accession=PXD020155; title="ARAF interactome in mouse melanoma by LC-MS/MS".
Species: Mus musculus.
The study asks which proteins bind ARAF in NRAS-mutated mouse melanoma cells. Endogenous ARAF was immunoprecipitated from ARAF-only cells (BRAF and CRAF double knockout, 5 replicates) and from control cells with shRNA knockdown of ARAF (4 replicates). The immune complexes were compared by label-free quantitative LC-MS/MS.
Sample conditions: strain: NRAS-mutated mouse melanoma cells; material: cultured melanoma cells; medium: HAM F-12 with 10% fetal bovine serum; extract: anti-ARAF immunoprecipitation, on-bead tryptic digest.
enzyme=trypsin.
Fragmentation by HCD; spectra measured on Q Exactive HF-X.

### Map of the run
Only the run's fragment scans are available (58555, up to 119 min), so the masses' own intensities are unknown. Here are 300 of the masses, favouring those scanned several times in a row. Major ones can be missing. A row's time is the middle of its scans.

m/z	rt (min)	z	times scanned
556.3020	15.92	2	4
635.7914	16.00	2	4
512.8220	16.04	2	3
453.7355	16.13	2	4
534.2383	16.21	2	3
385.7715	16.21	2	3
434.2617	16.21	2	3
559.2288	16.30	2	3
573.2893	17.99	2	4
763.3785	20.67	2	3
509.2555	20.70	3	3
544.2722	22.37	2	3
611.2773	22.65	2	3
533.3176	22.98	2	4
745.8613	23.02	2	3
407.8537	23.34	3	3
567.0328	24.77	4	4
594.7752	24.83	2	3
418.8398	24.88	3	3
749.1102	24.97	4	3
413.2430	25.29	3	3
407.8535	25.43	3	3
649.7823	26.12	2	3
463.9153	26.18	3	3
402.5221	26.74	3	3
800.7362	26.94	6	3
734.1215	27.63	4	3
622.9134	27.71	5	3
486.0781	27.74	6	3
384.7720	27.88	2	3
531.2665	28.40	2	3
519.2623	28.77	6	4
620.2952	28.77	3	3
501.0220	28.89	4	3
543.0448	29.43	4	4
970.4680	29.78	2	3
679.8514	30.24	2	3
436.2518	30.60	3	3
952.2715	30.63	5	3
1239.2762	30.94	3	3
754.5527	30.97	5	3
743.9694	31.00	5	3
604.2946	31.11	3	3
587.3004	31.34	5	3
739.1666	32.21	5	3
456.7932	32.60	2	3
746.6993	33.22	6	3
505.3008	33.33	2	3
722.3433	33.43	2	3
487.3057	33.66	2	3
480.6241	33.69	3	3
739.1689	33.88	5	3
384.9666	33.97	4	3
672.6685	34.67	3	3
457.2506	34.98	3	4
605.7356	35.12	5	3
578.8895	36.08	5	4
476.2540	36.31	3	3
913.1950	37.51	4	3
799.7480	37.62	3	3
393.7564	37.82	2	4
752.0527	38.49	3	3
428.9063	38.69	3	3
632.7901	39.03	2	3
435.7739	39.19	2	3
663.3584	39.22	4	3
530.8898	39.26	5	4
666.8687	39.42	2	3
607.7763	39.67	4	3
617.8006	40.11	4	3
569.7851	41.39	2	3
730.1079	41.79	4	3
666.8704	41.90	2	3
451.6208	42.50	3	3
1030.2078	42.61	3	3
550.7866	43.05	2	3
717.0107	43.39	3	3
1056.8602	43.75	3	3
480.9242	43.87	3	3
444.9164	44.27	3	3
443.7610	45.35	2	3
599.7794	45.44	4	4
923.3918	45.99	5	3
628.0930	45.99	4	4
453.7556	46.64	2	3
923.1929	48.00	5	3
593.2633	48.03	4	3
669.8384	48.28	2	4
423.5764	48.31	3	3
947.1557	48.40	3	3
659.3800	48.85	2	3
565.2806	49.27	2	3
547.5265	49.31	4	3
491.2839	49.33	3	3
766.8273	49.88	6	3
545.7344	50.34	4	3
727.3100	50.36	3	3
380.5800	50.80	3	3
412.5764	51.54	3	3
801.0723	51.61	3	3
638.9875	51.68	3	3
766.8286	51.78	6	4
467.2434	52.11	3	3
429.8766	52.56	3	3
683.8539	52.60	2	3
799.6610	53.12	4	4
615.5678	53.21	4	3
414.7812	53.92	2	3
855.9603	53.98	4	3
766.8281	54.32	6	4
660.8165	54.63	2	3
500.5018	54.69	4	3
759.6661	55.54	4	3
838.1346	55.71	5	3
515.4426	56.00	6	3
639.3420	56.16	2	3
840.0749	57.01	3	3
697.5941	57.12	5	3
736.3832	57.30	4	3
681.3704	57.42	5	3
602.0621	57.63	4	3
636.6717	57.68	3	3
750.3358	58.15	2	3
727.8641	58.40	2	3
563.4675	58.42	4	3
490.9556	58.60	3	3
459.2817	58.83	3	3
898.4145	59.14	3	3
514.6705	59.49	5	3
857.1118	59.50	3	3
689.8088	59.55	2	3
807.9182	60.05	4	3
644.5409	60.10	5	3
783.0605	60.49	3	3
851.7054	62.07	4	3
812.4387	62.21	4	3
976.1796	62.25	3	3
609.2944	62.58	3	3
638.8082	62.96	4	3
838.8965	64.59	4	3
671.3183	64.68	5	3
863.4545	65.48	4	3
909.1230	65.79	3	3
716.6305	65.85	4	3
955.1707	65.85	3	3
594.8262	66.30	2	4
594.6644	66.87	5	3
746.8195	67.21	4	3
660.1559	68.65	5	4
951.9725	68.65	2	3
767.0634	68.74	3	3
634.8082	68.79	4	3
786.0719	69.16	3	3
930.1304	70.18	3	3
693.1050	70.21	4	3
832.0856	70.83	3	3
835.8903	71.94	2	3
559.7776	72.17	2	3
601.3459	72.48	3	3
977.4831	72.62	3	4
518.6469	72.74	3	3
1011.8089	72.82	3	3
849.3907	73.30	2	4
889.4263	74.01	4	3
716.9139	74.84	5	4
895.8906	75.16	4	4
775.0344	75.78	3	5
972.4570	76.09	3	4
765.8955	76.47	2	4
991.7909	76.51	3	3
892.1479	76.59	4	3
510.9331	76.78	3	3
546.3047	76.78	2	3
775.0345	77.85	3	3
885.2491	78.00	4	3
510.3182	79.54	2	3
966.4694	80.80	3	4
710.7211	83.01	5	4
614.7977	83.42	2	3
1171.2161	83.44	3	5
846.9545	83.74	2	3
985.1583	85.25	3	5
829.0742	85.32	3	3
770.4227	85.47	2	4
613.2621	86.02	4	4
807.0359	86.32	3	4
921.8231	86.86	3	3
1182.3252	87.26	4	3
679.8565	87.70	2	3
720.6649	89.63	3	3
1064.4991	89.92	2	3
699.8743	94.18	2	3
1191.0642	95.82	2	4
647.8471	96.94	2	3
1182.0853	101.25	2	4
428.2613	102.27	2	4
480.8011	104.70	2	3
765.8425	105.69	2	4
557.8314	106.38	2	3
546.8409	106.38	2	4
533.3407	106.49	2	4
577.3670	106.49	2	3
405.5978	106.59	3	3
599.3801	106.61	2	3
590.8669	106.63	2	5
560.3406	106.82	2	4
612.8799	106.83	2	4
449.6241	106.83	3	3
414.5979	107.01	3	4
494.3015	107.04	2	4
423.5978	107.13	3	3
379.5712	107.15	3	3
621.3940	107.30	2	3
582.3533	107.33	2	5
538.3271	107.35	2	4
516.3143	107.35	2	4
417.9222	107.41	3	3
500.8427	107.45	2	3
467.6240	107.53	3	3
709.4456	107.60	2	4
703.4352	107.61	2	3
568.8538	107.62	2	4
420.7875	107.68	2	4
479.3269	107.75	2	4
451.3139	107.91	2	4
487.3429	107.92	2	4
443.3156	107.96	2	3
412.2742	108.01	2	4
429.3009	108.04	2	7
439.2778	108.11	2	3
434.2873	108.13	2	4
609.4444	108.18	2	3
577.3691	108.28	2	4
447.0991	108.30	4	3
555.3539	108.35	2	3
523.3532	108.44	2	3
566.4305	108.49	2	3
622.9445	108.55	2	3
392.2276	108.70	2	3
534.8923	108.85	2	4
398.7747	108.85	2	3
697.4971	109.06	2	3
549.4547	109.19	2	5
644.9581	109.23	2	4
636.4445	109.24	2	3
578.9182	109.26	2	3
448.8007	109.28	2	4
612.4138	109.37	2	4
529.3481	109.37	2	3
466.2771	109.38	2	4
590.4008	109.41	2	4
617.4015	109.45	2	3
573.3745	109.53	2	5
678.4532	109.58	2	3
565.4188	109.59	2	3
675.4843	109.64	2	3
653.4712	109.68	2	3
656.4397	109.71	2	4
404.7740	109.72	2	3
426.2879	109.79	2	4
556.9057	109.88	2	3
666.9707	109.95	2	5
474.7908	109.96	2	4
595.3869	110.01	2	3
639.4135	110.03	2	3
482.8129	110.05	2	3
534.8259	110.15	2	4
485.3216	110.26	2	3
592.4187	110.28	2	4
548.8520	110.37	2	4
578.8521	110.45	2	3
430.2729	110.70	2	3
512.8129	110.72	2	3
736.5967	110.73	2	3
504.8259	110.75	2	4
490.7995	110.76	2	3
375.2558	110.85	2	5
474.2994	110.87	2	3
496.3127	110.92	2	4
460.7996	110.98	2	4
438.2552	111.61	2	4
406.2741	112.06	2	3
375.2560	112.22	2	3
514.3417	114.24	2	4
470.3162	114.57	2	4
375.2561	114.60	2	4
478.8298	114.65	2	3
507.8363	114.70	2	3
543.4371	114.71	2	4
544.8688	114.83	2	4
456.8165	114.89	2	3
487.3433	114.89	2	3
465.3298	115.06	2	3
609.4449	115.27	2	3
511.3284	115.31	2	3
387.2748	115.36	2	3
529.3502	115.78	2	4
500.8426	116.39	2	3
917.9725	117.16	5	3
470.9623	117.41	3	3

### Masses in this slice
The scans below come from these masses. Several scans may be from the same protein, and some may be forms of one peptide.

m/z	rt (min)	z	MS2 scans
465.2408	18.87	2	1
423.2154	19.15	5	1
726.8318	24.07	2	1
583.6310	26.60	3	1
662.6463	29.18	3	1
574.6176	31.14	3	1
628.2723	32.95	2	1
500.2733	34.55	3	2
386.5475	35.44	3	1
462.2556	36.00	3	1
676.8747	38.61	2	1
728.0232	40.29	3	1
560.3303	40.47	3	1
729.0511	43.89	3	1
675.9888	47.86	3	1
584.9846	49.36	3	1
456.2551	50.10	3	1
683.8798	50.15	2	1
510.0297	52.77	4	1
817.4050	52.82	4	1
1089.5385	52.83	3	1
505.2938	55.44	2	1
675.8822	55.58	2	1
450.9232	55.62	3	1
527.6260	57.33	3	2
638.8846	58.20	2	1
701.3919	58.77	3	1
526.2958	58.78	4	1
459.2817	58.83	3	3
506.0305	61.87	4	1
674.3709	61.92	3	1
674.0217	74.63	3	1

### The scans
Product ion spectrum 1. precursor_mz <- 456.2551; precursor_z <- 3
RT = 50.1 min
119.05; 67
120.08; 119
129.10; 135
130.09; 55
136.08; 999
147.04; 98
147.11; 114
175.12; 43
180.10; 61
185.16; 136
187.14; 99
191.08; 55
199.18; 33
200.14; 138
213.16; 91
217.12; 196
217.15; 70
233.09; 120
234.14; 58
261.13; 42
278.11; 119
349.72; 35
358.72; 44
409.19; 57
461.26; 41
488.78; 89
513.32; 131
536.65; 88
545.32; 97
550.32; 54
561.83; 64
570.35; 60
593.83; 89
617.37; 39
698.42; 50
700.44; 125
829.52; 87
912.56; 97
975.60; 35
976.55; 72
Fragment annotation: 147.11 -> y(1), 234.14 -> y(2), 617.37 -> y(5), 358.72 -> y(6)²⁺, 829.52 -> y(7), 976.55 -> y(8), 488.78 -> y(8)²⁺, 545.32 -> y(9)²⁺, 278.11 -> b(2), 129.10 -> y(1)-H2O, 130.09 -> y(1)-NH3, 698.42 -> y(6)-H2O, 349.72 -> y(6)-H2O²⁺, 912.56 -> y(8)-CH4SO, 513.32 -> y(9)-CH4SO²⁺, 593.83 -> y(10)-NH3²⁺, 185.16 -> LV-CO internal, 213.16 -> LV internal, 261.13 -> IM[+15.9949] internal, 136.08 -> imm(Y)
Plausible peptides: {"YNIM[+15.9949]LVRLNSK": "99%"}

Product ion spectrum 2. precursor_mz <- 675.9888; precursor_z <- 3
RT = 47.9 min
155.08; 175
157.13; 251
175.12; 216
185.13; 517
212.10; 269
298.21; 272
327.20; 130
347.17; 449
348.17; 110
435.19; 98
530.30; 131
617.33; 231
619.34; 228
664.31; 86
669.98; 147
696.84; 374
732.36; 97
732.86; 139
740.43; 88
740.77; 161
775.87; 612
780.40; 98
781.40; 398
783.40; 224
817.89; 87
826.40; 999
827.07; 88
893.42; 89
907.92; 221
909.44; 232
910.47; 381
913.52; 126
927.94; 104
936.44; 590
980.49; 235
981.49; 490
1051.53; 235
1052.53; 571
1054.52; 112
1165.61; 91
Fragment annotation: 175.12 -> y(1), 696.84 -> y(11)²⁺, 732.36 -> y(12)²⁺, 775.87 -> y(13)²⁺, 826.40 -> y(14)²⁺, 907.92 -> y(15)²⁺, 936.44 -> y(16)²⁺, 155.08 -> b(2), 212.10 -> b(3), 817.89 -> y(14)-NH3²⁺, 927.94 -> y(16)-NH3²⁺, 669.98 -> precursor-H2O³⁺, 732.86 -> y(12)²⁺ iso1
Plausible peptides: {"GPGYTSAPTEEERESFLR": "90%"}

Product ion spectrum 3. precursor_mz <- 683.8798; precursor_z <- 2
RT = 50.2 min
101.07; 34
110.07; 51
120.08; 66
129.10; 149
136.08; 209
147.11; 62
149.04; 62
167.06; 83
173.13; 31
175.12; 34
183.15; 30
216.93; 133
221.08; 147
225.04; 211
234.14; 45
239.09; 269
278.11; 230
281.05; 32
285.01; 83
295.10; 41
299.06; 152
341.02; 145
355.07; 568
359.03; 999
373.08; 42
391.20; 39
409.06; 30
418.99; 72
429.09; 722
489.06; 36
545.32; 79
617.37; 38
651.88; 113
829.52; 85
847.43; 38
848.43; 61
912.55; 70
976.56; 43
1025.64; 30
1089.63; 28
Same neutral mass as scan 1, at another charge and at about the same time. Recurring here: scan 1's b(2), y(1), y(2), y(5), y(7), y(8) and y(9)²⁺.
Fragment annotation: 147.11 -> y(1), 234.14 -> y(2), 617.37 -> y(5), 829.52 -> y(7), 976.56 -> y(8), 545.32 -> y(9)²⁺, 278.11 -> b(2), 391.20 -> b(3), 129.10 -> y(1)-H2O, 1025.64 -> y(9)-CH4SO, 651.88 -> precursor-CH4SO²⁺, 136.08 -> imm(Y)
Plausible peptides: {"YNIM[+15.9949]LVRLNSK": "99%"}

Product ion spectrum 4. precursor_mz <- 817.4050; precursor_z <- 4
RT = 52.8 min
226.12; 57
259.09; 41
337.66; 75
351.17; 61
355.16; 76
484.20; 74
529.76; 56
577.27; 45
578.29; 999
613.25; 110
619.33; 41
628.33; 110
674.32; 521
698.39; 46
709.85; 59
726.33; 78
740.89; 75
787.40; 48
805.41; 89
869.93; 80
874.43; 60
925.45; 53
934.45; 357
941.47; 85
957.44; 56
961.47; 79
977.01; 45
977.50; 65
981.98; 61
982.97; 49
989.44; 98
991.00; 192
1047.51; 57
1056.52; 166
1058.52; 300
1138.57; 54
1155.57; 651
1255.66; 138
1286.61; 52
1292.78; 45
Fragment annotation: 577.27 -> y(5), 674.32 -> y(6), 337.66 -> y(6)²⁺, 787.40 -> y(7), 874.43 -> y(8), 961.47 -> y(9), 1058.52 -> y(10), 529.76 -> y(10)²⁺, 1155.57 -> y(11), 578.29 -> y(11)²⁺, 1286.61 -> y(12), 698.39 -> b(6), 941.47 -> b(8), 1255.66 -> b(11), 628.33 -> b(11)²⁺, 740.89 -> b(13)²⁺, 805.41 -> b(14)²⁺, 869.93 -> b(15)²⁺, 934.45 -> b(16)²⁺, 991.00 -> b(17)²⁺, 1056.52 -> b(18)²⁺, 619.33 -> b(11)-H2O²⁺, 925.45 -> b(16)-H2O²⁺, 981.98 -> b(17)-H2O²⁺, 1047.51 -> b(18)-H2O²⁺, 226.12 -> PQ internal, 259.09 -> EE internal, 355.16 -> PQE internal, 484.20 -> PQEE internal, 613.25 -> PQEEE internal, 726.33 -> PQEEEI internal
Plausible peptides: {"VRIEAENEKSVPQEEEIMPPSSLPSNNSR": "99%"}

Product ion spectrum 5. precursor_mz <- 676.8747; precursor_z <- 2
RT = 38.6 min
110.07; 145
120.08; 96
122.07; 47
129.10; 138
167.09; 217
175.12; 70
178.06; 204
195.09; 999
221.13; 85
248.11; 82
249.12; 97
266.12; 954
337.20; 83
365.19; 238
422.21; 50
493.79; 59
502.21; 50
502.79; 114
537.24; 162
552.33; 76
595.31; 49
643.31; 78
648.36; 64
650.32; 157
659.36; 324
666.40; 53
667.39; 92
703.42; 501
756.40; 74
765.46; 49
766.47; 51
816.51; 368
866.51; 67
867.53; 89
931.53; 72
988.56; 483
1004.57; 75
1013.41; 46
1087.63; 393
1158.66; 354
Fragment annotation: 703.42 -> y(6), 816.51 -> y(7), 931.53 -> y(8), 988.56 -> y(9), 1087.63 -> y(10), 1158.66 -> y(11), 648.36 -> y(12)²⁺, 195.09 -> b(2), 266.12 -> b(3), 365.19 -> b(4), 422.21 -> b(5), 537.24 -> b(6), 650.32 -> b(7), 129.10 -> y(1)-H2O, 248.11 -> b(3)-H2O, 595.31 -> b(12)-NH3²⁺, 167.09 -> a(2), 337.20 -> a(4), 110.07 -> imm(H), 120.08 -> imm(F)
Plausible peptides: {"GHAVGDIPGVRFK": "99%"}

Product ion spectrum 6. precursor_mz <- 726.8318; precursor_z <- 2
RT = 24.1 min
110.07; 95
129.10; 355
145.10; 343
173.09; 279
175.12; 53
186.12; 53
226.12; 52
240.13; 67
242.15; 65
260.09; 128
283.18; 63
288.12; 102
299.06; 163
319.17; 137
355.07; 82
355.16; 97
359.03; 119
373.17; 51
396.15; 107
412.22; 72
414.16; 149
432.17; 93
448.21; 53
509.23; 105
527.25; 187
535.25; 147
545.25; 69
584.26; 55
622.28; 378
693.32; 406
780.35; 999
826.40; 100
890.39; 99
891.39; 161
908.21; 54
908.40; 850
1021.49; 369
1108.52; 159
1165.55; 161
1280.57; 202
Fragment annotation: 175.12 -> y(1), 319.17 -> y(3), 448.21 -> y(4), 535.25 -> y(5), 622.28 -> y(6), 693.32 -> y(7), 780.35 -> y(8), 908.40 -> y(9), 1021.49 -> y(10), 1108.52 -> y(11), 1165.55 -> y(12), 1280.57 -> y(13), 173.09 -> b(2), 288.12 -> b(3), 432.17 -> b(5), 545.25 -> b(6), 890.39 -> y(9)-H2O, 414.16 -> b(5)-H2O, 527.25 -> b(6)-H2O, 145.10 -> a(2), 242.15 -> LQ internal, 260.09 -> DGS internal, 373.17 -> DGSL internal
Plausible peptides: {"TADGSLQSASSEGSR": "99%"}

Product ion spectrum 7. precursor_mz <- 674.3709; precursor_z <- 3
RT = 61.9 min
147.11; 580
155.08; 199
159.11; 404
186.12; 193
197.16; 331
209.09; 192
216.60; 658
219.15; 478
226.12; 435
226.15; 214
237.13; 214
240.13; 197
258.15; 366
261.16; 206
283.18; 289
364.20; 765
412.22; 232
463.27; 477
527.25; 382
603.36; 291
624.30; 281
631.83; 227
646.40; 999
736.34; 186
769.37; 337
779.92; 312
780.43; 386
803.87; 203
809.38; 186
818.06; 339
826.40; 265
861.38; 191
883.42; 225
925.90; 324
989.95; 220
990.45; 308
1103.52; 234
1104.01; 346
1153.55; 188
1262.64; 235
Fragment annotation: 147.11 -> y(1), 631.83 -> y(12)²⁺, 779.92 -> y(15)²⁺, 364.20 -> b(3), 463.27 -> b(4), 258.15 -> y(3)-NH3, 226.12 -> APG internal, 780.43 -> y(15)²⁺ iso1
Plausible peptides: {"[+42.0106]-ALHVPKAPGFAQMLKDGAK": "60%", "anything else": "40%"}

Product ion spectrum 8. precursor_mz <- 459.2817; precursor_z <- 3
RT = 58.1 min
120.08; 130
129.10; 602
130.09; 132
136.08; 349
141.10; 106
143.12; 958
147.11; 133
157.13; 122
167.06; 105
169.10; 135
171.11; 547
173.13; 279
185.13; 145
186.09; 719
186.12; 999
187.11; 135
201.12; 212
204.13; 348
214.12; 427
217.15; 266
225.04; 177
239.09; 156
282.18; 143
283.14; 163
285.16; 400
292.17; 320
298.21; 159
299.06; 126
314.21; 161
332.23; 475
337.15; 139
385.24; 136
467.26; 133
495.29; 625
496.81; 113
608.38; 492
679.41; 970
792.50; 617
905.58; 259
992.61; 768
Fragment annotation: 147.11 -> y(1), 204.13 -> y(2), 332.23 -> y(3), 495.29 -> y(4), 608.38 -> y(5), 679.41 -> y(6), 792.50 -> y(7), 905.58 -> y(8), 992.61 -> y(9), 496.81 -> y(9)²⁺, 171.11 -> b(2), 285.16 -> b(3), 129.10 -> y(1)-H2O, 130.09 -> y(1)-NH3, 186.12 -> y(2)-H2O, 187.11 -> y(2)-NH3, 143.12 -> a(2), 157.13 -> LA-CO internal, 173.13 -> SL-CO internal, 185.13 -> LA internal, 186.09 -> AN internal, 201.12 -> SL internal, 214.12 -> NV internal, 292.17 -> YK internal, 298.21 -> LLA internal, 385.24 -> SLLA internal, 136.08 -> imm(Y)
Plausible peptides: {"VANVSLLALYKGK": "99%"}

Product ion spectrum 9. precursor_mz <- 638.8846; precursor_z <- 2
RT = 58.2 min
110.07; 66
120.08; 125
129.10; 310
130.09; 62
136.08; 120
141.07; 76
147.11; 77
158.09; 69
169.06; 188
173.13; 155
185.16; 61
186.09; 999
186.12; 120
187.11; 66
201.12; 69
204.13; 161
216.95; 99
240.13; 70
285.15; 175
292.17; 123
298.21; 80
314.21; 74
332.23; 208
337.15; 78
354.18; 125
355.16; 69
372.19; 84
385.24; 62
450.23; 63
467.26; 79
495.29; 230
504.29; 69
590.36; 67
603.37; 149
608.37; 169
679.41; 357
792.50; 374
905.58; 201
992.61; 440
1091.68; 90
Compared with scan 8, this peptide measures about 99.07 Da lighter. Recurring here: that scan's y(2), y(3), y(4), y(5), y(6), y(7), y(8) and y(9). Moved by the same mass: scan 8's b(3) to 186.09 (b(2) here).
Fragment annotation: 147.11 -> y(1), 204.13 -> y(2), 332.23 -> y(3), 495.29 -> y(4), 608.37 -> y(5), 679.41 -> y(6), 792.50 -> y(7), 905.58 -> y(8), 992.61 -> y(9), 1091.68 -> y(10), 603.37 -> y(11)²⁺, 186.09 -> b(2), 285.15 -> b(3), 372.19 -> b(4), 129.10 -> y(1)-H2O, 130.09 -> y(1)-NH3, 186.12 -> y(2)-H2O, 187.11 -> y(2)-NH3, 169.06 -> b(2)-NH3, 354.18 -> b(4)-H2O, 355.16 -> b(4)-NH3, 467.26 -> b(5)-H2O, 158.09 -> a(2), 173.13 -> SL-CO internal, 201.12 -> SL internal, 292.17 -> YK internal, 298.21 -> LLA internal, 385.24 -> SLLA internal, 136.08 -> imm(Y)
Plausible peptides: {"ANVSLLALYKGK": "99%"}

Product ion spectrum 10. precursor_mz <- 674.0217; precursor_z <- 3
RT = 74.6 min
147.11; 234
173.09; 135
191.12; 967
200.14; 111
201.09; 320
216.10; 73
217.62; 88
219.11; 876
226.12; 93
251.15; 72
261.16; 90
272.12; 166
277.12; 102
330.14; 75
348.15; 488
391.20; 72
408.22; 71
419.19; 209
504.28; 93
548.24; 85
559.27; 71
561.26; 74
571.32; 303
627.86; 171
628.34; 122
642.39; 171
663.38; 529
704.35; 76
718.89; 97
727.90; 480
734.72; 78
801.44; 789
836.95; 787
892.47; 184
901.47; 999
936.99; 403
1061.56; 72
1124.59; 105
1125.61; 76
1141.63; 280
Fragment annotation: 147.11 -> y(1), 504.28 -> y(5), 1141.63 -> y(11), 571.32 -> y(11)²⁺, 627.86 -> y(12)²⁺, 663.38 -> y(13)²⁺, 727.90 -> y(14)²⁺, 801.44 -> y(15)²⁺, 836.95 -> y(16)²⁺, 901.47 -> y(17)²⁺, 936.99 -> y(18)²⁺, 219.11 -> b(2), 348.15 -> b(3), 419.19 -> b(4), 718.89 -> y(14)-H2O²⁺, 892.47 -> y(17)-H2O²⁺, 330.14 -> b(3)-H2O, 191.12 -> a(2), 391.20 -> a(4), 173.09 -> AE-CO internal, 201.09 -> AE internal, 272.12 -> AEA internal, 277.12 -> FE internal
Plausible peptides: {"FAEAFEAIPRALAENSGVK": "99%"}

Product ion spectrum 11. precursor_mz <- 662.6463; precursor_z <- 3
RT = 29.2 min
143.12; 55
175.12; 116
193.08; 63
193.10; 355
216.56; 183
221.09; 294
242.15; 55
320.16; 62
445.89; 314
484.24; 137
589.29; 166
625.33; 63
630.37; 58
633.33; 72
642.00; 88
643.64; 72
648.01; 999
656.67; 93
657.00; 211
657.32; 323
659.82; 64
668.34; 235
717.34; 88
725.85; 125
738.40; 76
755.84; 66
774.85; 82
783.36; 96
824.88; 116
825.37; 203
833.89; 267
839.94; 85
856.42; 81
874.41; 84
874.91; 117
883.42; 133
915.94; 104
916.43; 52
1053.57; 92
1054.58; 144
Fragment annotation: 175.12 -> y(1), 668.34 -> y(12)²⁺, 725.85 -> y(13)²⁺, 783.36 -> y(14)²⁺, 833.89 -> y(15)²⁺, 883.42 -> y(16)²⁺, 589.29 -> y(16)³⁺, 643.64 -> y(17)³⁺, 221.09 -> b(2), 320.16 -> b(3), 824.88 -> b(16)²⁺, 659.82 -> y(12)-NH3²⁺, 717.34 -> y(13)-NH3²⁺, 774.85 -> y(14)-NH3²⁺, 825.37 -> y(15)-NH3²⁺, 874.41 -> y(16)-H2O²⁺, 874.91 -> y(16)-NH3²⁺, 193.10 -> a(2)
Plausible peptides: {"GYVTDDGQGMGR[+14.0157]GSRPYR": "20%", "GYVTDDGQGMGRGSR[+14.0157]PYR": "20%", "anything else": "60%"}

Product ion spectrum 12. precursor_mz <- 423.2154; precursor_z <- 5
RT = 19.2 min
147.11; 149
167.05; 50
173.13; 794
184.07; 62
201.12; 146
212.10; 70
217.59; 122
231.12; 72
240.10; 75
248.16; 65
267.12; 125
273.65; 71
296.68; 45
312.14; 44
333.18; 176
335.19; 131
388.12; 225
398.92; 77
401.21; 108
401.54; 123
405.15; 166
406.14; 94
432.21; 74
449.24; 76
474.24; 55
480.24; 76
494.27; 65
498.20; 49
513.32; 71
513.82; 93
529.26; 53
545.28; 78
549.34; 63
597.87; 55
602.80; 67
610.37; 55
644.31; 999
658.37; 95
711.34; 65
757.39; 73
Fragment annotation: 147.11 -> y(1), 248.16 -> y(2), 335.19 -> y(3), 449.24 -> y(4), 273.65 -> y(5)²⁺, 494.27 -> b(4), 602.80 -> b(10)²⁺, 480.24 -> b(12)³⁺, 432.21 -> y(4)-NH3, 529.26 -> y(5)-NH3, 711.34 -> b(12)-NH3²⁺
Plausible peptides: {"KHLDTKENTHFSQPNSTK": "90%"}

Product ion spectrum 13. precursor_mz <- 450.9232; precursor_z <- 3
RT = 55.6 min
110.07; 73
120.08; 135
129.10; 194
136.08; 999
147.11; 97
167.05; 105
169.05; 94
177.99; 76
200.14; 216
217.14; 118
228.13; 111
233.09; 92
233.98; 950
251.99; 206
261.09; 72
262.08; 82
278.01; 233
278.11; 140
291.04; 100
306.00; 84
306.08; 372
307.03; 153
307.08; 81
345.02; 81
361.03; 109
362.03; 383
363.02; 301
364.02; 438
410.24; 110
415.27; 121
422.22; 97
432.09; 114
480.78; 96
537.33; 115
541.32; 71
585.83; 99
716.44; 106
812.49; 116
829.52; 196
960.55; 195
Compared with scan 1, the neutral mass is about 16.00 Da lighter. The peaks in common include that scan's b(2), y(1) and y(7). Moved by the same mass, divided by the ion's charge: scan 1's y(8)²⁺ to 480.78, y(9)²⁺ to 537.33.
Fragment annotation: 147.11 -> y(1), 716.44 -> y(6), 829.52 -> y(7), 415.27 -> y(7)²⁺, 480.78 -> y(8)²⁺, 537.33 -> y(9)²⁺, 278.11 -> b(2), 129.10 -> y(1)-H2O, 812.49 -> y(7)-NH3, 585.83 -> y(10)-NH3²⁺, 261.09 -> b(2)-NH3, 136.08 -> imm(Y)
Plausible peptides: {"YNIMLVRLNSK": "99%"}

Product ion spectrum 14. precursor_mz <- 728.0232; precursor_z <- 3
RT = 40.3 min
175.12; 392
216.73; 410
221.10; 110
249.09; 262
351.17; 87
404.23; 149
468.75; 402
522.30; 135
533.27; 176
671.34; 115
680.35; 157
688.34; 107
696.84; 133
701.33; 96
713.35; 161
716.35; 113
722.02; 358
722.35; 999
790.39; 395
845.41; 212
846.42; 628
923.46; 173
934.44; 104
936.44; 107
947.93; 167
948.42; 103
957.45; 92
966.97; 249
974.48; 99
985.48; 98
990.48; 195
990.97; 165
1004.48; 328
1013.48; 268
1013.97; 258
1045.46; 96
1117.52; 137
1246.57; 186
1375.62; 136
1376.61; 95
Relative to scan 2, this peptide measures about 156.10 Da heavier. The peaks in common include scan 2's y(1), y(11)²⁺ and y(16)²⁺.
Fragment annotation: 175.12 -> y(1), 522.30 -> y(4), 404.23 -> y(6)²⁺, 468.75 -> y(7)²⁺, 533.27 -> y(8)²⁺, 696.84 -> y(11)²⁺, 936.44 -> y(16)²⁺, 1013.48 -> y(18)²⁺, 790.39 -> b(8), 1117.52 -> b(11), 1246.57 -> b(12), 1375.62 -> b(13), 947.93 -> b(17)²⁺, 1004.48 -> b(18)²⁺, 688.34 -> y(11)-NH3²⁺, 701.33 -> b(7)-H2O, 722.02 -> precursor-H2O³⁺, 722.35 -> precursor-NH3³⁺
Plausible peptides: {"RGPGYTSAPTEEERESFLR": "99%"}

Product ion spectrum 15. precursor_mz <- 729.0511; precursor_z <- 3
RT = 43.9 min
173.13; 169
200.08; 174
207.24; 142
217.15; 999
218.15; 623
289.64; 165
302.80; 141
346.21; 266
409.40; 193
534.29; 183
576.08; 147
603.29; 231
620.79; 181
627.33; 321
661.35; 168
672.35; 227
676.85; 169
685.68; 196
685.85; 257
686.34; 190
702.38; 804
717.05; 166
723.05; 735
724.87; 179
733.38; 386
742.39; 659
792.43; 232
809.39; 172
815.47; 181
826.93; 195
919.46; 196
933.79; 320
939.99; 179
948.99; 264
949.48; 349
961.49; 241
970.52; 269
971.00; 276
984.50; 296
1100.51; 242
Fragment annotation: 218.15 -> y(2), 346.21 -> y(4), 534.29 -> y(6), 702.38 -> y(8), 815.47 -> y(9), 603.29 -> b(4), 685.85 -> b(12)²⁺, 742.39 -> b(13)²⁺, 948.99 -> b(18)²⁺, 984.50 -> b(19)²⁺, 620.79 -> b(11)-NH3²⁺, 676.85 -> b(12)-H2O²⁺, 733.38 -> b(13)-H2O²⁺, 939.99 -> b(18)-H2O²⁺, 723.05 -> precursor-H2O³⁺
Plausible peptides: {"LW[+31.9898]RDGRGAAQNIIPASTGAAK": "35%", "anything else": "65%"}

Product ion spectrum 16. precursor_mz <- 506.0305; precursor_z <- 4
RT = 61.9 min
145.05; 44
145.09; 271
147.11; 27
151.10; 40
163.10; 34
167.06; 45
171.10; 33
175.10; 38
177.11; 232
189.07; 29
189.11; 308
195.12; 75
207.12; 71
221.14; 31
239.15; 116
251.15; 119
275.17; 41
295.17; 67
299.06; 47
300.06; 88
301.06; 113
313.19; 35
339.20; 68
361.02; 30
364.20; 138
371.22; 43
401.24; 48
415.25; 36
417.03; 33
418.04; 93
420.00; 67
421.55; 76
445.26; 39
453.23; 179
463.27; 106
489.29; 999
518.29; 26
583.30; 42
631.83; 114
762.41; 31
Fragment annotation: 147.11 -> y(1), 275.17 -> y(3), 518.29 -> y(5), 762.41 -> y(7), 583.30 -> y(11)²⁺, 631.83 -> y(12)²⁺, 421.55 -> y(12)³⁺, 364.20 -> b(3), 463.27 -> b(4), 445.26 -> b(4)-H2O, 371.22 -> b(7)-H2O²⁺
Plausible peptides: {"[+42.0106]-ALHVPKAPGFAQMLKDGAK": "90%"}

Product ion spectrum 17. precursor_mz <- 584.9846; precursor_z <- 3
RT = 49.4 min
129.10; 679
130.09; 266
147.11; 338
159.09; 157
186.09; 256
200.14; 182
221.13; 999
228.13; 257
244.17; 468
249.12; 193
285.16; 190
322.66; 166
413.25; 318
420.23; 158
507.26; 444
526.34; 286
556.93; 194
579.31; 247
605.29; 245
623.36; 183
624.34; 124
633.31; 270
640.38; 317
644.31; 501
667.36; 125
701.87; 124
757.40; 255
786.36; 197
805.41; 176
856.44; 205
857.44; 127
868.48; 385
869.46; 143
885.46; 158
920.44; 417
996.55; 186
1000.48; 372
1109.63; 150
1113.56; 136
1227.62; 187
Fragment annotation: 147.11 -> y(1), 420.23 -> y(3), 507.26 -> y(4), 644.31 -> y(5), 322.66 -> y(5)²⁺, 757.40 -> y(6), 885.46 -> y(7), 1000.48 -> y(8), 1113.56 -> y(9), 1227.62 -> y(10), 413.25 -> b(4), 526.34 -> b(5), 640.38 -> b(6), 868.48 -> b(8), 996.55 -> b(9), 1109.63 -> b(10), 667.36 -> b(12)²⁺, 129.10 -> y(1)-H2O, 130.09 -> y(1)-NH3, 605.29 -> y(10)-H2O²⁺, 623.36 -> b(6)-NH3, 701.87 -> b(13)-H2O²⁺, 579.31 -> precursor-NH3³⁺, 186.09 -> GQ internal, 200.14 -> QV-CO internal, 228.13 -> QV internal, 285.16 -> GQV internal, 159.09 -> imm(W)
Plausible peptides: {"KGQVINLDQLHSSWK": "99%"}

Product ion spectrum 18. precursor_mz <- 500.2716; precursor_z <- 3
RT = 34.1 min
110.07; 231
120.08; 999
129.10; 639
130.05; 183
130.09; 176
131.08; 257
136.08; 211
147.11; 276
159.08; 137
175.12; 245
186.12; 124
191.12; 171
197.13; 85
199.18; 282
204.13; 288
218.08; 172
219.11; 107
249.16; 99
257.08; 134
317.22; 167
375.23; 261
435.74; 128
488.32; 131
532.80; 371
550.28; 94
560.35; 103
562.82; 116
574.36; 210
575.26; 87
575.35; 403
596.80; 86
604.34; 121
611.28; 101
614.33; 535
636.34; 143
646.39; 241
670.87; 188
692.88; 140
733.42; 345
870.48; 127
Fragment annotation: 147.11 -> y(1), 560.35 -> y(5), 532.80 -> y(10)²⁺, 614.33 -> y(11)²⁺, 670.87 -> y(12)²⁺, 159.08 -> b(2), 129.10 -> y(1)-H2O, 130.09 -> y(1)-NH3, 131.08 -> a(2), 120.08 -> imm(F), 136.08 -> imm(Y)
Plausible peptides: {"SAIYGFGDKGSLRK": "90%"}

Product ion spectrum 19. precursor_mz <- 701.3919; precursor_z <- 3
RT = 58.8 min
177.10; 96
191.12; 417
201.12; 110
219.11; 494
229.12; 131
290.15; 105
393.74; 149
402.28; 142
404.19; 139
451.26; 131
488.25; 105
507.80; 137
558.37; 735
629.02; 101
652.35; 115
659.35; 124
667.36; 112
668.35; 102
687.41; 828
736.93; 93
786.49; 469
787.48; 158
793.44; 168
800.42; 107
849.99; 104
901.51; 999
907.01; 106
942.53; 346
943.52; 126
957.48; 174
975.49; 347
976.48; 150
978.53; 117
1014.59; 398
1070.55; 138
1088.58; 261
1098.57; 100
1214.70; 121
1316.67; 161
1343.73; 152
Fragment annotation: 402.28 -> y(3), 558.37 -> y(5), 687.41 -> y(6), 786.49 -> y(7), 393.74 -> y(7)²⁺, 901.51 -> y(8), 451.26 -> y(8)²⁺, 1014.59 -> y(9), 507.80 -> y(9)²⁺, 1214.70 -> y(11), 1343.73 -> y(12), 793.44 -> y(14)²⁺, 849.99 -> y(15)²⁺, 907.01 -> y(16)²⁺, 942.53 -> y(17)²⁺, 219.11 -> b(2), 290.15 -> b(3), 404.19 -> b(4), 975.49 -> b(9), 488.25 -> b(9)²⁺, 1088.58 -> b(10), 1316.67 -> b(12), 978.53 -> b(18)²⁺, 957.48 -> b(9)-H2O, 1070.55 -> b(10)-H2O, 191.12 -> a(2), 201.12 -> SI internal, 229.12 -> ID internal
Plausible peptides: {"FAANINKESIIDVEGVVRK": "99%"}

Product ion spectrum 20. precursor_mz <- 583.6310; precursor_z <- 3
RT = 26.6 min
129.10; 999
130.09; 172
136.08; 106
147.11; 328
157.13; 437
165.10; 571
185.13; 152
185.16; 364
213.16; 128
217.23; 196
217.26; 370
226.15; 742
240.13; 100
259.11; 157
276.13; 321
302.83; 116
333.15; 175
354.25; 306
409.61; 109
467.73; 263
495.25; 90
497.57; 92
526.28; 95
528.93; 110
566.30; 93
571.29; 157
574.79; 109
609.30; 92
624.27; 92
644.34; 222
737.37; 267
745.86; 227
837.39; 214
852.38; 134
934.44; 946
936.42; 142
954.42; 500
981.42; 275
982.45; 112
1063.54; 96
Fragment annotation: 147.11 -> y(1), 495.25 -> y(4), 609.30 -> y(5), 837.39 -> y(7), 934.44 -> y(8), 467.73 -> y(8)²⁺, 644.34 -> y(11)²⁺, 737.37 -> y(13)²⁺, 276.13 -> b(2), 333.15 -> b(3), 129.10 -> y(1)-H2O, 130.09 -> y(1)-NH3, 259.11 -> b(2)-NH3, 354.25 -> PKK internal, 136.08 -> imm(Y)
Plausible peptides: {"FQGEPKKPPMNGYQK": "99%"}

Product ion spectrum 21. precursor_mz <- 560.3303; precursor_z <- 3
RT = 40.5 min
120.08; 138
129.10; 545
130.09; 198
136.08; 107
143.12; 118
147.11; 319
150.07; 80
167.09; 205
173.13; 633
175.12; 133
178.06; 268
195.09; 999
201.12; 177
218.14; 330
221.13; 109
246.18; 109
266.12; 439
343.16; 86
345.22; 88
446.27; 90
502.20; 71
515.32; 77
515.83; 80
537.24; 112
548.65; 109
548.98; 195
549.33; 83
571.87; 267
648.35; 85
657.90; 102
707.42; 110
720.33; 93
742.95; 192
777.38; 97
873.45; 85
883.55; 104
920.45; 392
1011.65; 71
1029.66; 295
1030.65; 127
Against scan 5, the neutral mass is about 326.23 Da heavier. The peaks in common include scan 5's b(2), b(3) and b(6). Shifted by that mass: that scan's y(6) to 1029.66 (y(9) here).
Fragment annotation: 147.11 -> y(1), 246.18 -> y(2), 173.13 -> y(3)²⁺, 1029.66 -> y(9), 515.32 -> y(9)²⁺, 571.87 -> y(10)²⁺, 657.90 -> y(12)²⁺, 707.42 -> y(13)²⁺, 742.95 -> y(14)²⁺, 195.09 -> b(2), 266.12 -> b(3), 537.24 -> b(6), 129.10 -> y(1)-H2O, 130.09 -> y(1)-NH3, 167.09 -> a(2), 343.16 -> AVGD internal, 120.08 -> imm(F)
Plausible peptides: {"GHAVGDIPGVRFKVVK": "99%"}

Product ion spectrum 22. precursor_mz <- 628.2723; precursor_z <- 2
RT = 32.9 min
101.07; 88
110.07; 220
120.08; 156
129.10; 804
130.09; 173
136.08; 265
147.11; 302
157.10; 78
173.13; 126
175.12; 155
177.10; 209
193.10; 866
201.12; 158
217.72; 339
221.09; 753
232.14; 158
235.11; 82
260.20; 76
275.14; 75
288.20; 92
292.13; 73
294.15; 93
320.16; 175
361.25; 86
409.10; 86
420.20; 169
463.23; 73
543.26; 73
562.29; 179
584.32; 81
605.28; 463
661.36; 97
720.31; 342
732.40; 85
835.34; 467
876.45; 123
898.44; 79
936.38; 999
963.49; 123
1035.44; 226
Fragment annotation: 175.12 -> y(1), 232.14 -> y(2), 420.20 -> y(4), 605.28 -> y(6), 720.31 -> y(7), 835.34 -> y(8), 936.38 -> y(9), 1035.44 -> y(10), 221.09 -> b(2), 320.16 -> b(3), 193.10 -> a(2), 173.13 -> VT-CO internal, 201.12 -> VT internal, 101.07 -> imm(Q), 136.08 -> imm(Y)
Plausible peptides: {"GYVTDDGQGMGR": "99%"}

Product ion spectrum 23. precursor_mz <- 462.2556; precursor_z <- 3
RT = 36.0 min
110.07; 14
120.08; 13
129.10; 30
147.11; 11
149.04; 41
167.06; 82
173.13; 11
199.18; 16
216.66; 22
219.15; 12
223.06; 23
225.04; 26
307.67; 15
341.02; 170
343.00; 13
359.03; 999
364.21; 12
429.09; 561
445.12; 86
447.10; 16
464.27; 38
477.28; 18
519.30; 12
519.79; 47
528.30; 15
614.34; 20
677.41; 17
Fragment annotation: 147.11 -> y(1), 477.28 -> y(4), 614.34 -> y(5), 307.67 -> y(5)²⁺, 364.21 -> y(6)²⁺, 464.27 -> y(8)²⁺, 528.30 -> y(9)²⁺, 129.10 -> y(1)-H2O, 519.30 -> y(9)-H2O²⁺, 519.79 -> y(9)-NH3²⁺, 110.07 -> imm(H)
Plausible peptides: {"ESLQSLLHSSRK": "90%"}

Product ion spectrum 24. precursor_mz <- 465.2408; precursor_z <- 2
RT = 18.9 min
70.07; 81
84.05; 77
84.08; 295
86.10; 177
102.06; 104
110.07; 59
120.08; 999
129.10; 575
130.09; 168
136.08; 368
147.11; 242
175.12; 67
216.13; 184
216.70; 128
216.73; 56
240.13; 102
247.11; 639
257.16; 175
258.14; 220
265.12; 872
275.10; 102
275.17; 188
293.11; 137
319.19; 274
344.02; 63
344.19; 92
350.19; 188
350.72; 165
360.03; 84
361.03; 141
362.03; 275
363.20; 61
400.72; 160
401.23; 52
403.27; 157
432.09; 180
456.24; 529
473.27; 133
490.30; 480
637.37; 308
Fragment annotation: 147.11 -> y(1), 275.17 -> y(2), 403.27 -> y(3), 490.30 -> y(4), 637.37 -> y(5), 319.19 -> y(5)²⁺, 400.72 -> y(6)²⁺, 293.11 -> b(2), 129.10 -> y(1)-H2O, 130.09 -> y(1)-NH3, 257.16 -> y(2)-H2O, 258.14 -> y(2)-NH3, 473.27 -> y(4)-NH3, 275.10 -> b(2)-H2O, 102.06 -> a(1), 265.12 -> a(2), 456.24 -> precursor-H2O²⁺, 216.13 -> SK internal, 344.19 -> SKQ internal, 363.20 -> FSK internal, 84.05 -> imm(E-H2O), 84.08 -> imm(K-NH3), 120.08 -> imm(F), 136.08 -> imm(Y)
Plausible peptides: {"EYFSKQK": "99%"}

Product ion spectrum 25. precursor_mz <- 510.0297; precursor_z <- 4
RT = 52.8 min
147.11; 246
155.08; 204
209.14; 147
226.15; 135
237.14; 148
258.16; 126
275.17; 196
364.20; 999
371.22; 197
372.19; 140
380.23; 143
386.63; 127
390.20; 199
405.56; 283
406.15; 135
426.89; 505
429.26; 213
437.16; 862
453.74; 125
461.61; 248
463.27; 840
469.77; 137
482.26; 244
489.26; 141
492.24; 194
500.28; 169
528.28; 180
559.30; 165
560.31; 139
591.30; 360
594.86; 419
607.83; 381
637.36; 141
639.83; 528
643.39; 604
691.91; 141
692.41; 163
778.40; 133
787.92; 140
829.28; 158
Compared with scan 16, the neutral mass is about 16.00 Da heavier. Recurring here: that scan's b(3), b(4), y(1) and y(3). Shifted by that mass, divided by the ion's charge: scan 16's y(11)²⁺ to 591.30, y(12)²⁺ to 639.83, y(12)³⁺ to 426.89.
Fragment annotation: 147.11 -> y(1), 275.17 -> y(3), 390.20 -> y(4), 453.74 -> y(8)²⁺, 489.26 -> y(9)²⁺, 591.30 -> y(11)²⁺, 639.83 -> y(12)²⁺, 426.89 -> y(12)³⁺, 787.92 -> y(15)²⁺, 364.20 -> b(3), 463.27 -> b(4), 560.31 -> b(5), 380.23 -> b(7)²⁺, 372.19 -> y(4)-H2O, 500.28 -> y(5)-H2O, 559.30 -> y(11)-CH4SO²⁺, 607.83 -> y(12)-CH4SO²⁺, 371.22 -> b(7)-H2O²⁺, 155.08 -> PG internal, 209.14 -> HV-CO internal, 226.15 -> PK internal, 237.14 -> HV internal
Plausible peptides: {"[+42.0106]-ALHVPKAPGFAQM[+15.9949]LKDGAK": "99%"}

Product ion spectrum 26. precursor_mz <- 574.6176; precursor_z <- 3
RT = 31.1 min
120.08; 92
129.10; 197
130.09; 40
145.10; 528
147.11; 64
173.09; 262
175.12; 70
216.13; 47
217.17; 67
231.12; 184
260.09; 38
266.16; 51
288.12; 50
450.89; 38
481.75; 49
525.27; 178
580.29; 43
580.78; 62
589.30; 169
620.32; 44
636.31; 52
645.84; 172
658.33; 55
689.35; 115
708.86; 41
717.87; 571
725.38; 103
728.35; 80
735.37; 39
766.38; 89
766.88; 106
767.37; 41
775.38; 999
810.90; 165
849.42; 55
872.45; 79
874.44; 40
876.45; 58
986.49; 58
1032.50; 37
Compared with scan 6, this peptide measures about 269.18 Da heavier. Shared peaks include that scan's b(2), b(3) and y(1).
Fragment annotation: 175.12 -> y(1), 481.75 -> y(9)²⁺, 525.27 -> y(10)²⁺, 589.30 -> y(11)²⁺, 645.84 -> y(12)²⁺, 689.35 -> y(13)²⁺, 717.87 -> y(14)²⁺, 775.38 -> y(15)²⁺, 810.90 -> y(16)²⁺, 173.09 -> b(2), 288.12 -> b(3), 874.44 -> y(8)-NH3, 1032.50 -> y(10)-NH3, 580.29 -> y(11)-H2O²⁺, 580.78 -> y(11)-NH3²⁺, 708.86 -> y(14)-H2O²⁺, 766.38 -> y(15)-H2O²⁺, 145.10 -> a(2), 260.09 -> DGS internal, 766.88 -> y(15)-H2O²⁺ iso1
Plausible peptides: {"TADGSLQSASSEGSRLR": "99%"}

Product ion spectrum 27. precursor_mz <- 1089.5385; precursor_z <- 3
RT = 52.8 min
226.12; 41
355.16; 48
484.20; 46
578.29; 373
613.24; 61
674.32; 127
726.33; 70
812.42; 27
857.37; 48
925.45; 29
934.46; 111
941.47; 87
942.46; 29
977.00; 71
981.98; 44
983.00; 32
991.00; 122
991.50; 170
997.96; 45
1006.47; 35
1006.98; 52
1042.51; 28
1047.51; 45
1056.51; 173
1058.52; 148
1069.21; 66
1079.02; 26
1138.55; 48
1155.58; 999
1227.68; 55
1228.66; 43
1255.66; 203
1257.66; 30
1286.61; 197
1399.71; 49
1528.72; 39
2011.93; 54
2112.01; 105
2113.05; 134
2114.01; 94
The same neutral mass as scan 4, in a different charge state and at about the same time. The peaks in common include that scan's b(16)²⁺, b(17)²⁺, b(18)²⁺, y(6), y(10), y(11), y(11)²⁺ and y(12).
Fragment annotation: 674.32 -> y(6), 1058.52 -> y(10), 1155.58 -> y(11), 578.29 -> y(11)²⁺, 1286.61 -> y(12), 1399.71 -> y(13), 1528.72 -> y(14), 2011.93 -> y(18), 1006.47 -> y(18)²⁺, 812.42 -> b(7), 941.47 -> b(8), 1255.66 -> b(11), 934.46 -> b(16)²⁺, 991.00 -> b(17)²⁺, 2112.01 -> b(18), 1056.51 -> b(18)²⁺, 1138.55 -> y(11)-NH3, 997.96 -> y(18)-NH3²⁺, 925.45 -> b(16)-H2O²⁺, 981.98 -> b(17)-H2O²⁺, 1047.51 -> b(18)-H2O²⁺, 226.12 -> PQ internal, 355.16 -> PQE internal, 484.20 -> PQEE internal, 613.24 -> PQEEE internal, 726.33 -> PQEEEI internal, 991.50 -> b(17)²⁺ iso1
Plausible peptides: {"VRIEAENEKSVPQEEEIMPPSSLPSNNSR": "90%"}

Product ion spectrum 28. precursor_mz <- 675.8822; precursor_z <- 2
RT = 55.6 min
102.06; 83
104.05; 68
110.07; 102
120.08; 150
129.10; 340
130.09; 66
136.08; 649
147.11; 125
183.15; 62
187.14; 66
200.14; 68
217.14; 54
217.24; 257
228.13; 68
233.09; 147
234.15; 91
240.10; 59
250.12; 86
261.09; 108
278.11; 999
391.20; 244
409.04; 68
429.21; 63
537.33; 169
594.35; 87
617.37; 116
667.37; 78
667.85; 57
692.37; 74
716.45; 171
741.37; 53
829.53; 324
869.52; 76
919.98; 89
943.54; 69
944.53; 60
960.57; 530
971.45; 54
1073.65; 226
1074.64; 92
Same neutral mass as scan 13, at another charge and at about the same time. Shared peaks include that scan's b(2), y(1), y(6), y(7) and y(9)²⁺.
Fragment annotation: 147.11 -> y(1), 234.15 -> y(2), 617.37 -> y(5), 716.45 -> y(6), 829.53 -> y(7), 960.57 -> y(8), 1073.65 -> y(9), 537.33 -> y(9)²⁺, 594.35 -> y(10)²⁺, 278.11 -> b(2), 391.20 -> b(3), 129.10 -> y(1)-H2O, 130.09 -> y(1)-NH3, 943.54 -> y(8)-NH3, 261.09 -> b(2)-NH3, 250.12 -> a(2), 667.37 -> precursor-NH3²⁺, 200.14 -> NI-CO internal, 228.13 -> NI internal, 104.05 -> imm(M), 136.08 -> imm(Y)
Plausible peptides: {"YNIMLVRLNSK": "99%"}

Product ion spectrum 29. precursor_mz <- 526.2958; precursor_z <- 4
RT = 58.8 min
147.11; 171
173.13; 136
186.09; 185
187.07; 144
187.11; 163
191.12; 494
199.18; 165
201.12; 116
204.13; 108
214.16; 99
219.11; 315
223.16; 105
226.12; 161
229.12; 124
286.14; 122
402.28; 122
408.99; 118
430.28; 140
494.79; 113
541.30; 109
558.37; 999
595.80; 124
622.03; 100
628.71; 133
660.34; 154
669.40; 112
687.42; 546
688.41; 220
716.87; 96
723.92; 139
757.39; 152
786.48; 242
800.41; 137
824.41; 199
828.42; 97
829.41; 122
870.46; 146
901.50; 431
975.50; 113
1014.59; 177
Same neutral mass as scan 19, at another charge and at about the same time. Recurring here: that scan's b(2), b(9), y(3), y(5), y(6), y(7), y(8) and y(9).
Fragment annotation: 147.11 -> y(1), 402.28 -> y(3), 558.37 -> y(5), 687.42 -> y(6), 786.48 -> y(7), 901.50 -> y(8), 1014.59 -> y(9), 219.11 -> b(2), 975.50 -> b(9), 669.40 -> y(6)-H2O, 870.46 -> b(8)-H2O, 191.12 -> a(2), 173.13 -> SI-CO internal, 186.09 -> AN internal, 187.07 -> EG internal, 201.12 -> SI internal, 229.12 -> ID internal, 286.14 -> VEG internal
Plausible peptides: {"FAANINKESIIDVEGVVRK": "99%"}

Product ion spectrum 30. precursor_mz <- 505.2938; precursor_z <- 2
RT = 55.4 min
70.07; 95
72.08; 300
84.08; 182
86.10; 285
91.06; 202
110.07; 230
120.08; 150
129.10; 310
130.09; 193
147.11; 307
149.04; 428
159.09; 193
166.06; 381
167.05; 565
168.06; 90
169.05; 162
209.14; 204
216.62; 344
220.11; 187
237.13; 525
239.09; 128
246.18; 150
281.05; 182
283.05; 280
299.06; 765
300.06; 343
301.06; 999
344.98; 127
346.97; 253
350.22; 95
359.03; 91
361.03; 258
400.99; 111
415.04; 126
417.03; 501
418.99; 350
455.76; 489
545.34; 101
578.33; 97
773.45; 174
Fragment annotation: 147.11 -> y(1), 246.18 -> y(2), 545.34 -> y(4), 773.45 -> y(6), 455.76 -> y(7)²⁺, 237.13 -> b(2), 350.22 -> b(3), 578.33 -> b(5), 129.10 -> y(1)-H2O, 130.09 -> y(1)-NH3, 209.14 -> a(2), 72.08 -> imm(V), 84.08 -> imm(K-NH3), 86.10 -> imm(L/I), 110.07 -> imm(H), 159.09 -> imm(W)
Plausible peptides: {"VHLDLWVK": "99%"}

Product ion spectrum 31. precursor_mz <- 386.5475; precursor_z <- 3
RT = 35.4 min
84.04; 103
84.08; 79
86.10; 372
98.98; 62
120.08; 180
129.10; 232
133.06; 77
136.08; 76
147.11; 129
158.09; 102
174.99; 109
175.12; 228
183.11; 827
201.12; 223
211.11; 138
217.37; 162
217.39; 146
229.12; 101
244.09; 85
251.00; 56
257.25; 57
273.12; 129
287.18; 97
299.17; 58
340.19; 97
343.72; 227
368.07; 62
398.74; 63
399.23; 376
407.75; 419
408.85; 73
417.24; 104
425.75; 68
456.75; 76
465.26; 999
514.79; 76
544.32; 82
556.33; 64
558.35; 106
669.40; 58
Fragment annotation: 175.12 -> y(1), 417.24 -> y(3), 287.18 -> y(4)²⁺, 343.72 -> y(5)²⁺, 407.75 -> y(6)²⁺, 465.26 -> y(7)²⁺, 514.79 -> y(8)²⁺, 229.12 -> b(2), 158.09 -> y(1)-NH3, 399.23 -> y(3)-H2O, 669.40 -> y(5)-NH3, 398.74 -> y(6)-H2O²⁺, 456.75 -> y(7)-NH3²⁺, 211.11 -> b(2)-H2O, 201.12 -> a(2), 244.09 -> DQ internal, 84.04 -> imm(E-H2O), 86.10 -> imm(L/I)
Plausible peptides: {"EVDQLRLER": "99%"}

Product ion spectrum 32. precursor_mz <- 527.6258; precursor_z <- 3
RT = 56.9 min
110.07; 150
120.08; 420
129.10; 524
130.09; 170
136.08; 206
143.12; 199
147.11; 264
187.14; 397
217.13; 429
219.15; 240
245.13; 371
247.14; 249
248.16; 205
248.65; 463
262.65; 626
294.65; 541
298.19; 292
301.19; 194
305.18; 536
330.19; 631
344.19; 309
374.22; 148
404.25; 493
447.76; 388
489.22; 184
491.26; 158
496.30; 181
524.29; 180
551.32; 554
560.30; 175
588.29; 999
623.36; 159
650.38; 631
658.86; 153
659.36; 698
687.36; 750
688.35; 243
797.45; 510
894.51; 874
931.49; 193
Fragment annotation: 147.11 -> y(1), 248.16 -> y(2), 305.18 -> y(3), 404.25 -> y(4), 551.32 -> y(5), 650.38 -> y(6), 797.45 -> y(7), 894.51 -> y(8), 447.76 -> y(8)²⁺, 588.29 -> b(5), 294.65 -> b(5)²⁺, 687.36 -> b(6), 931.49 -> b(8), 129.10 -> y(1)-H2O, 130.09 -> y(1)-NH3, 524.29 -> b(5)-CH4SO, 623.36 -> b(6)-CH4SO, 560.30 -> a(5), 659.36 -> a(6), 217.13 -> PF-CO internal, 219.15 -> FV-CO internal, 245.13 -> PF internal, 247.14 -> FV internal, 344.19 -> VPF internal, 489.22 -> QRGM[+15.9949] internal, 120.08 -> imm(F)
Plausible peptides: {"VQRGM[+15.9949]VPFVFVGTK": "99%"}

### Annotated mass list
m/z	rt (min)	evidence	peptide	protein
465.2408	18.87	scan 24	EYFSKQK	Prdx1
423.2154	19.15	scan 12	KHLDTKENTHFSQPNSTK	Fmr1
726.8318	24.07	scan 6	TADGSLQSASSEGSR	Fmr1
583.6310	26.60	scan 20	FQGEPKKPPMNGYQK	Ubtf
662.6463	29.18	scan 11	GYVTDDGQGMGR[+14.0157]GSRPYR (only a guess)	Fmr1, if the peptide is right
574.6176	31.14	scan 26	TADGSLQSASSEGSRLR	Fmr1
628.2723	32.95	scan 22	GYVTDDGQGMGR	Fmr1
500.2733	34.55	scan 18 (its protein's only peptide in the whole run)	SAIYGFGDKGSLRK	Sccpdh (rests on one peptide)
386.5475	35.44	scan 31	EVDQLRLER	Fmr1
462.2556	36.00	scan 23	ESLQSLLHSSRK	Fam91a1
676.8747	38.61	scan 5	GHAVGDIPGVRFK	Rps23
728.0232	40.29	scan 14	RGPGYTSAPTEEERESFLR	a variant or close relative of Fmr1
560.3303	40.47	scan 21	GHAVGDIPGVRFKVVK	Rps23
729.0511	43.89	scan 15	LW[+31.9898]RDGRGAAQNIIPASTGAAK (only a guess)	Gapdh, if the peptide is right
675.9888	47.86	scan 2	GPGYTSAPTEEERESFLR	a variant or close relative of Fmr1
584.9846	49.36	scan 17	KGQVINLDQLHSSWK	Fam91a1
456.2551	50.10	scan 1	YNIM[+15.9949]LVRLNSK	Cct8
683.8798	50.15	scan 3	YNIM[+15.9949]LVRLNSK	Cct8
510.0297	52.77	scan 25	[+42.0106]-ALHVPKAPGFAQM[+15.9949]LKDGAK	Cct8
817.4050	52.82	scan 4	VRIEAENEKSVPQEEEIMPPSSLPSNNSR	Fmr1
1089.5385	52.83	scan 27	VRIEAENEKSVPQEEEIMPPSSLPSNNSR	Fmr1
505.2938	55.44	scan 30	VHLDLWVK	Ubtf
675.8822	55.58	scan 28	YNIMLVRLNSK	Cct8
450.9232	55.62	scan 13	YNIMLVRLNSK	Cct8
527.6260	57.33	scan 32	VQRGM[+15.9949]VPFVFVGTK	a variant or close relative of Fmr1
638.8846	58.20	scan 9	ANVSLLALYKGK	Rps23
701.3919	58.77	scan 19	FAANINKESIIDVEGVVRK	Dars1
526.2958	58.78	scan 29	FAANINKESIIDVEGVVRK	Dars1
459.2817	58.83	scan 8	VANVSLLALYKGK	Rps23
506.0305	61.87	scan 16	[+42.0106]-ALHVPKAPGFAQMLKDGAK	Cct8
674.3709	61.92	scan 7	[+42.0106]-ALHVPKAPGFAQMLKDGAK (uncertain)	Cct8, if the peptide is right
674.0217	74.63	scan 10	FAEAFEAIPRALAENSGVK	Cct8

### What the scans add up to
- Scans 1, 3, 10, 13, 16, 25 and 28: 3 peptides of T-complex protein 1 subunit theta (Cct8, P42932). These scans cover residues 2-20, 308-318 and 441-459 of its 548 residues. Scan 7 may belong here too.
- Scans 2, 4, 6, 12, 14, 22, 26, 27, 31 and 32: 9 peptides of Fragile X messenger ribonucleoprotein 1 (Fmr1, P35922) or of its close relatives. Scan 11 may belong here too.
- Scans 5, 8, 9 and 21: 4 peptides of Small ribosomal subunit protein uS12 (Rps23, P62267). These scans cover residues 109-137 of its 143 residues.
- Scans 17 and 23: 2 peptides of Protein FAM91A1 (Fam91a1, Q3UVG3). These scans cover residues 298-312 and 753-764 of its 837 residues.
- Scans 20 and 30: 2 peptides of Nucleolar transcription factor 1 (Ubtf, P25976). These scans cover residues 563-577 and 628-635 of its 765 residues.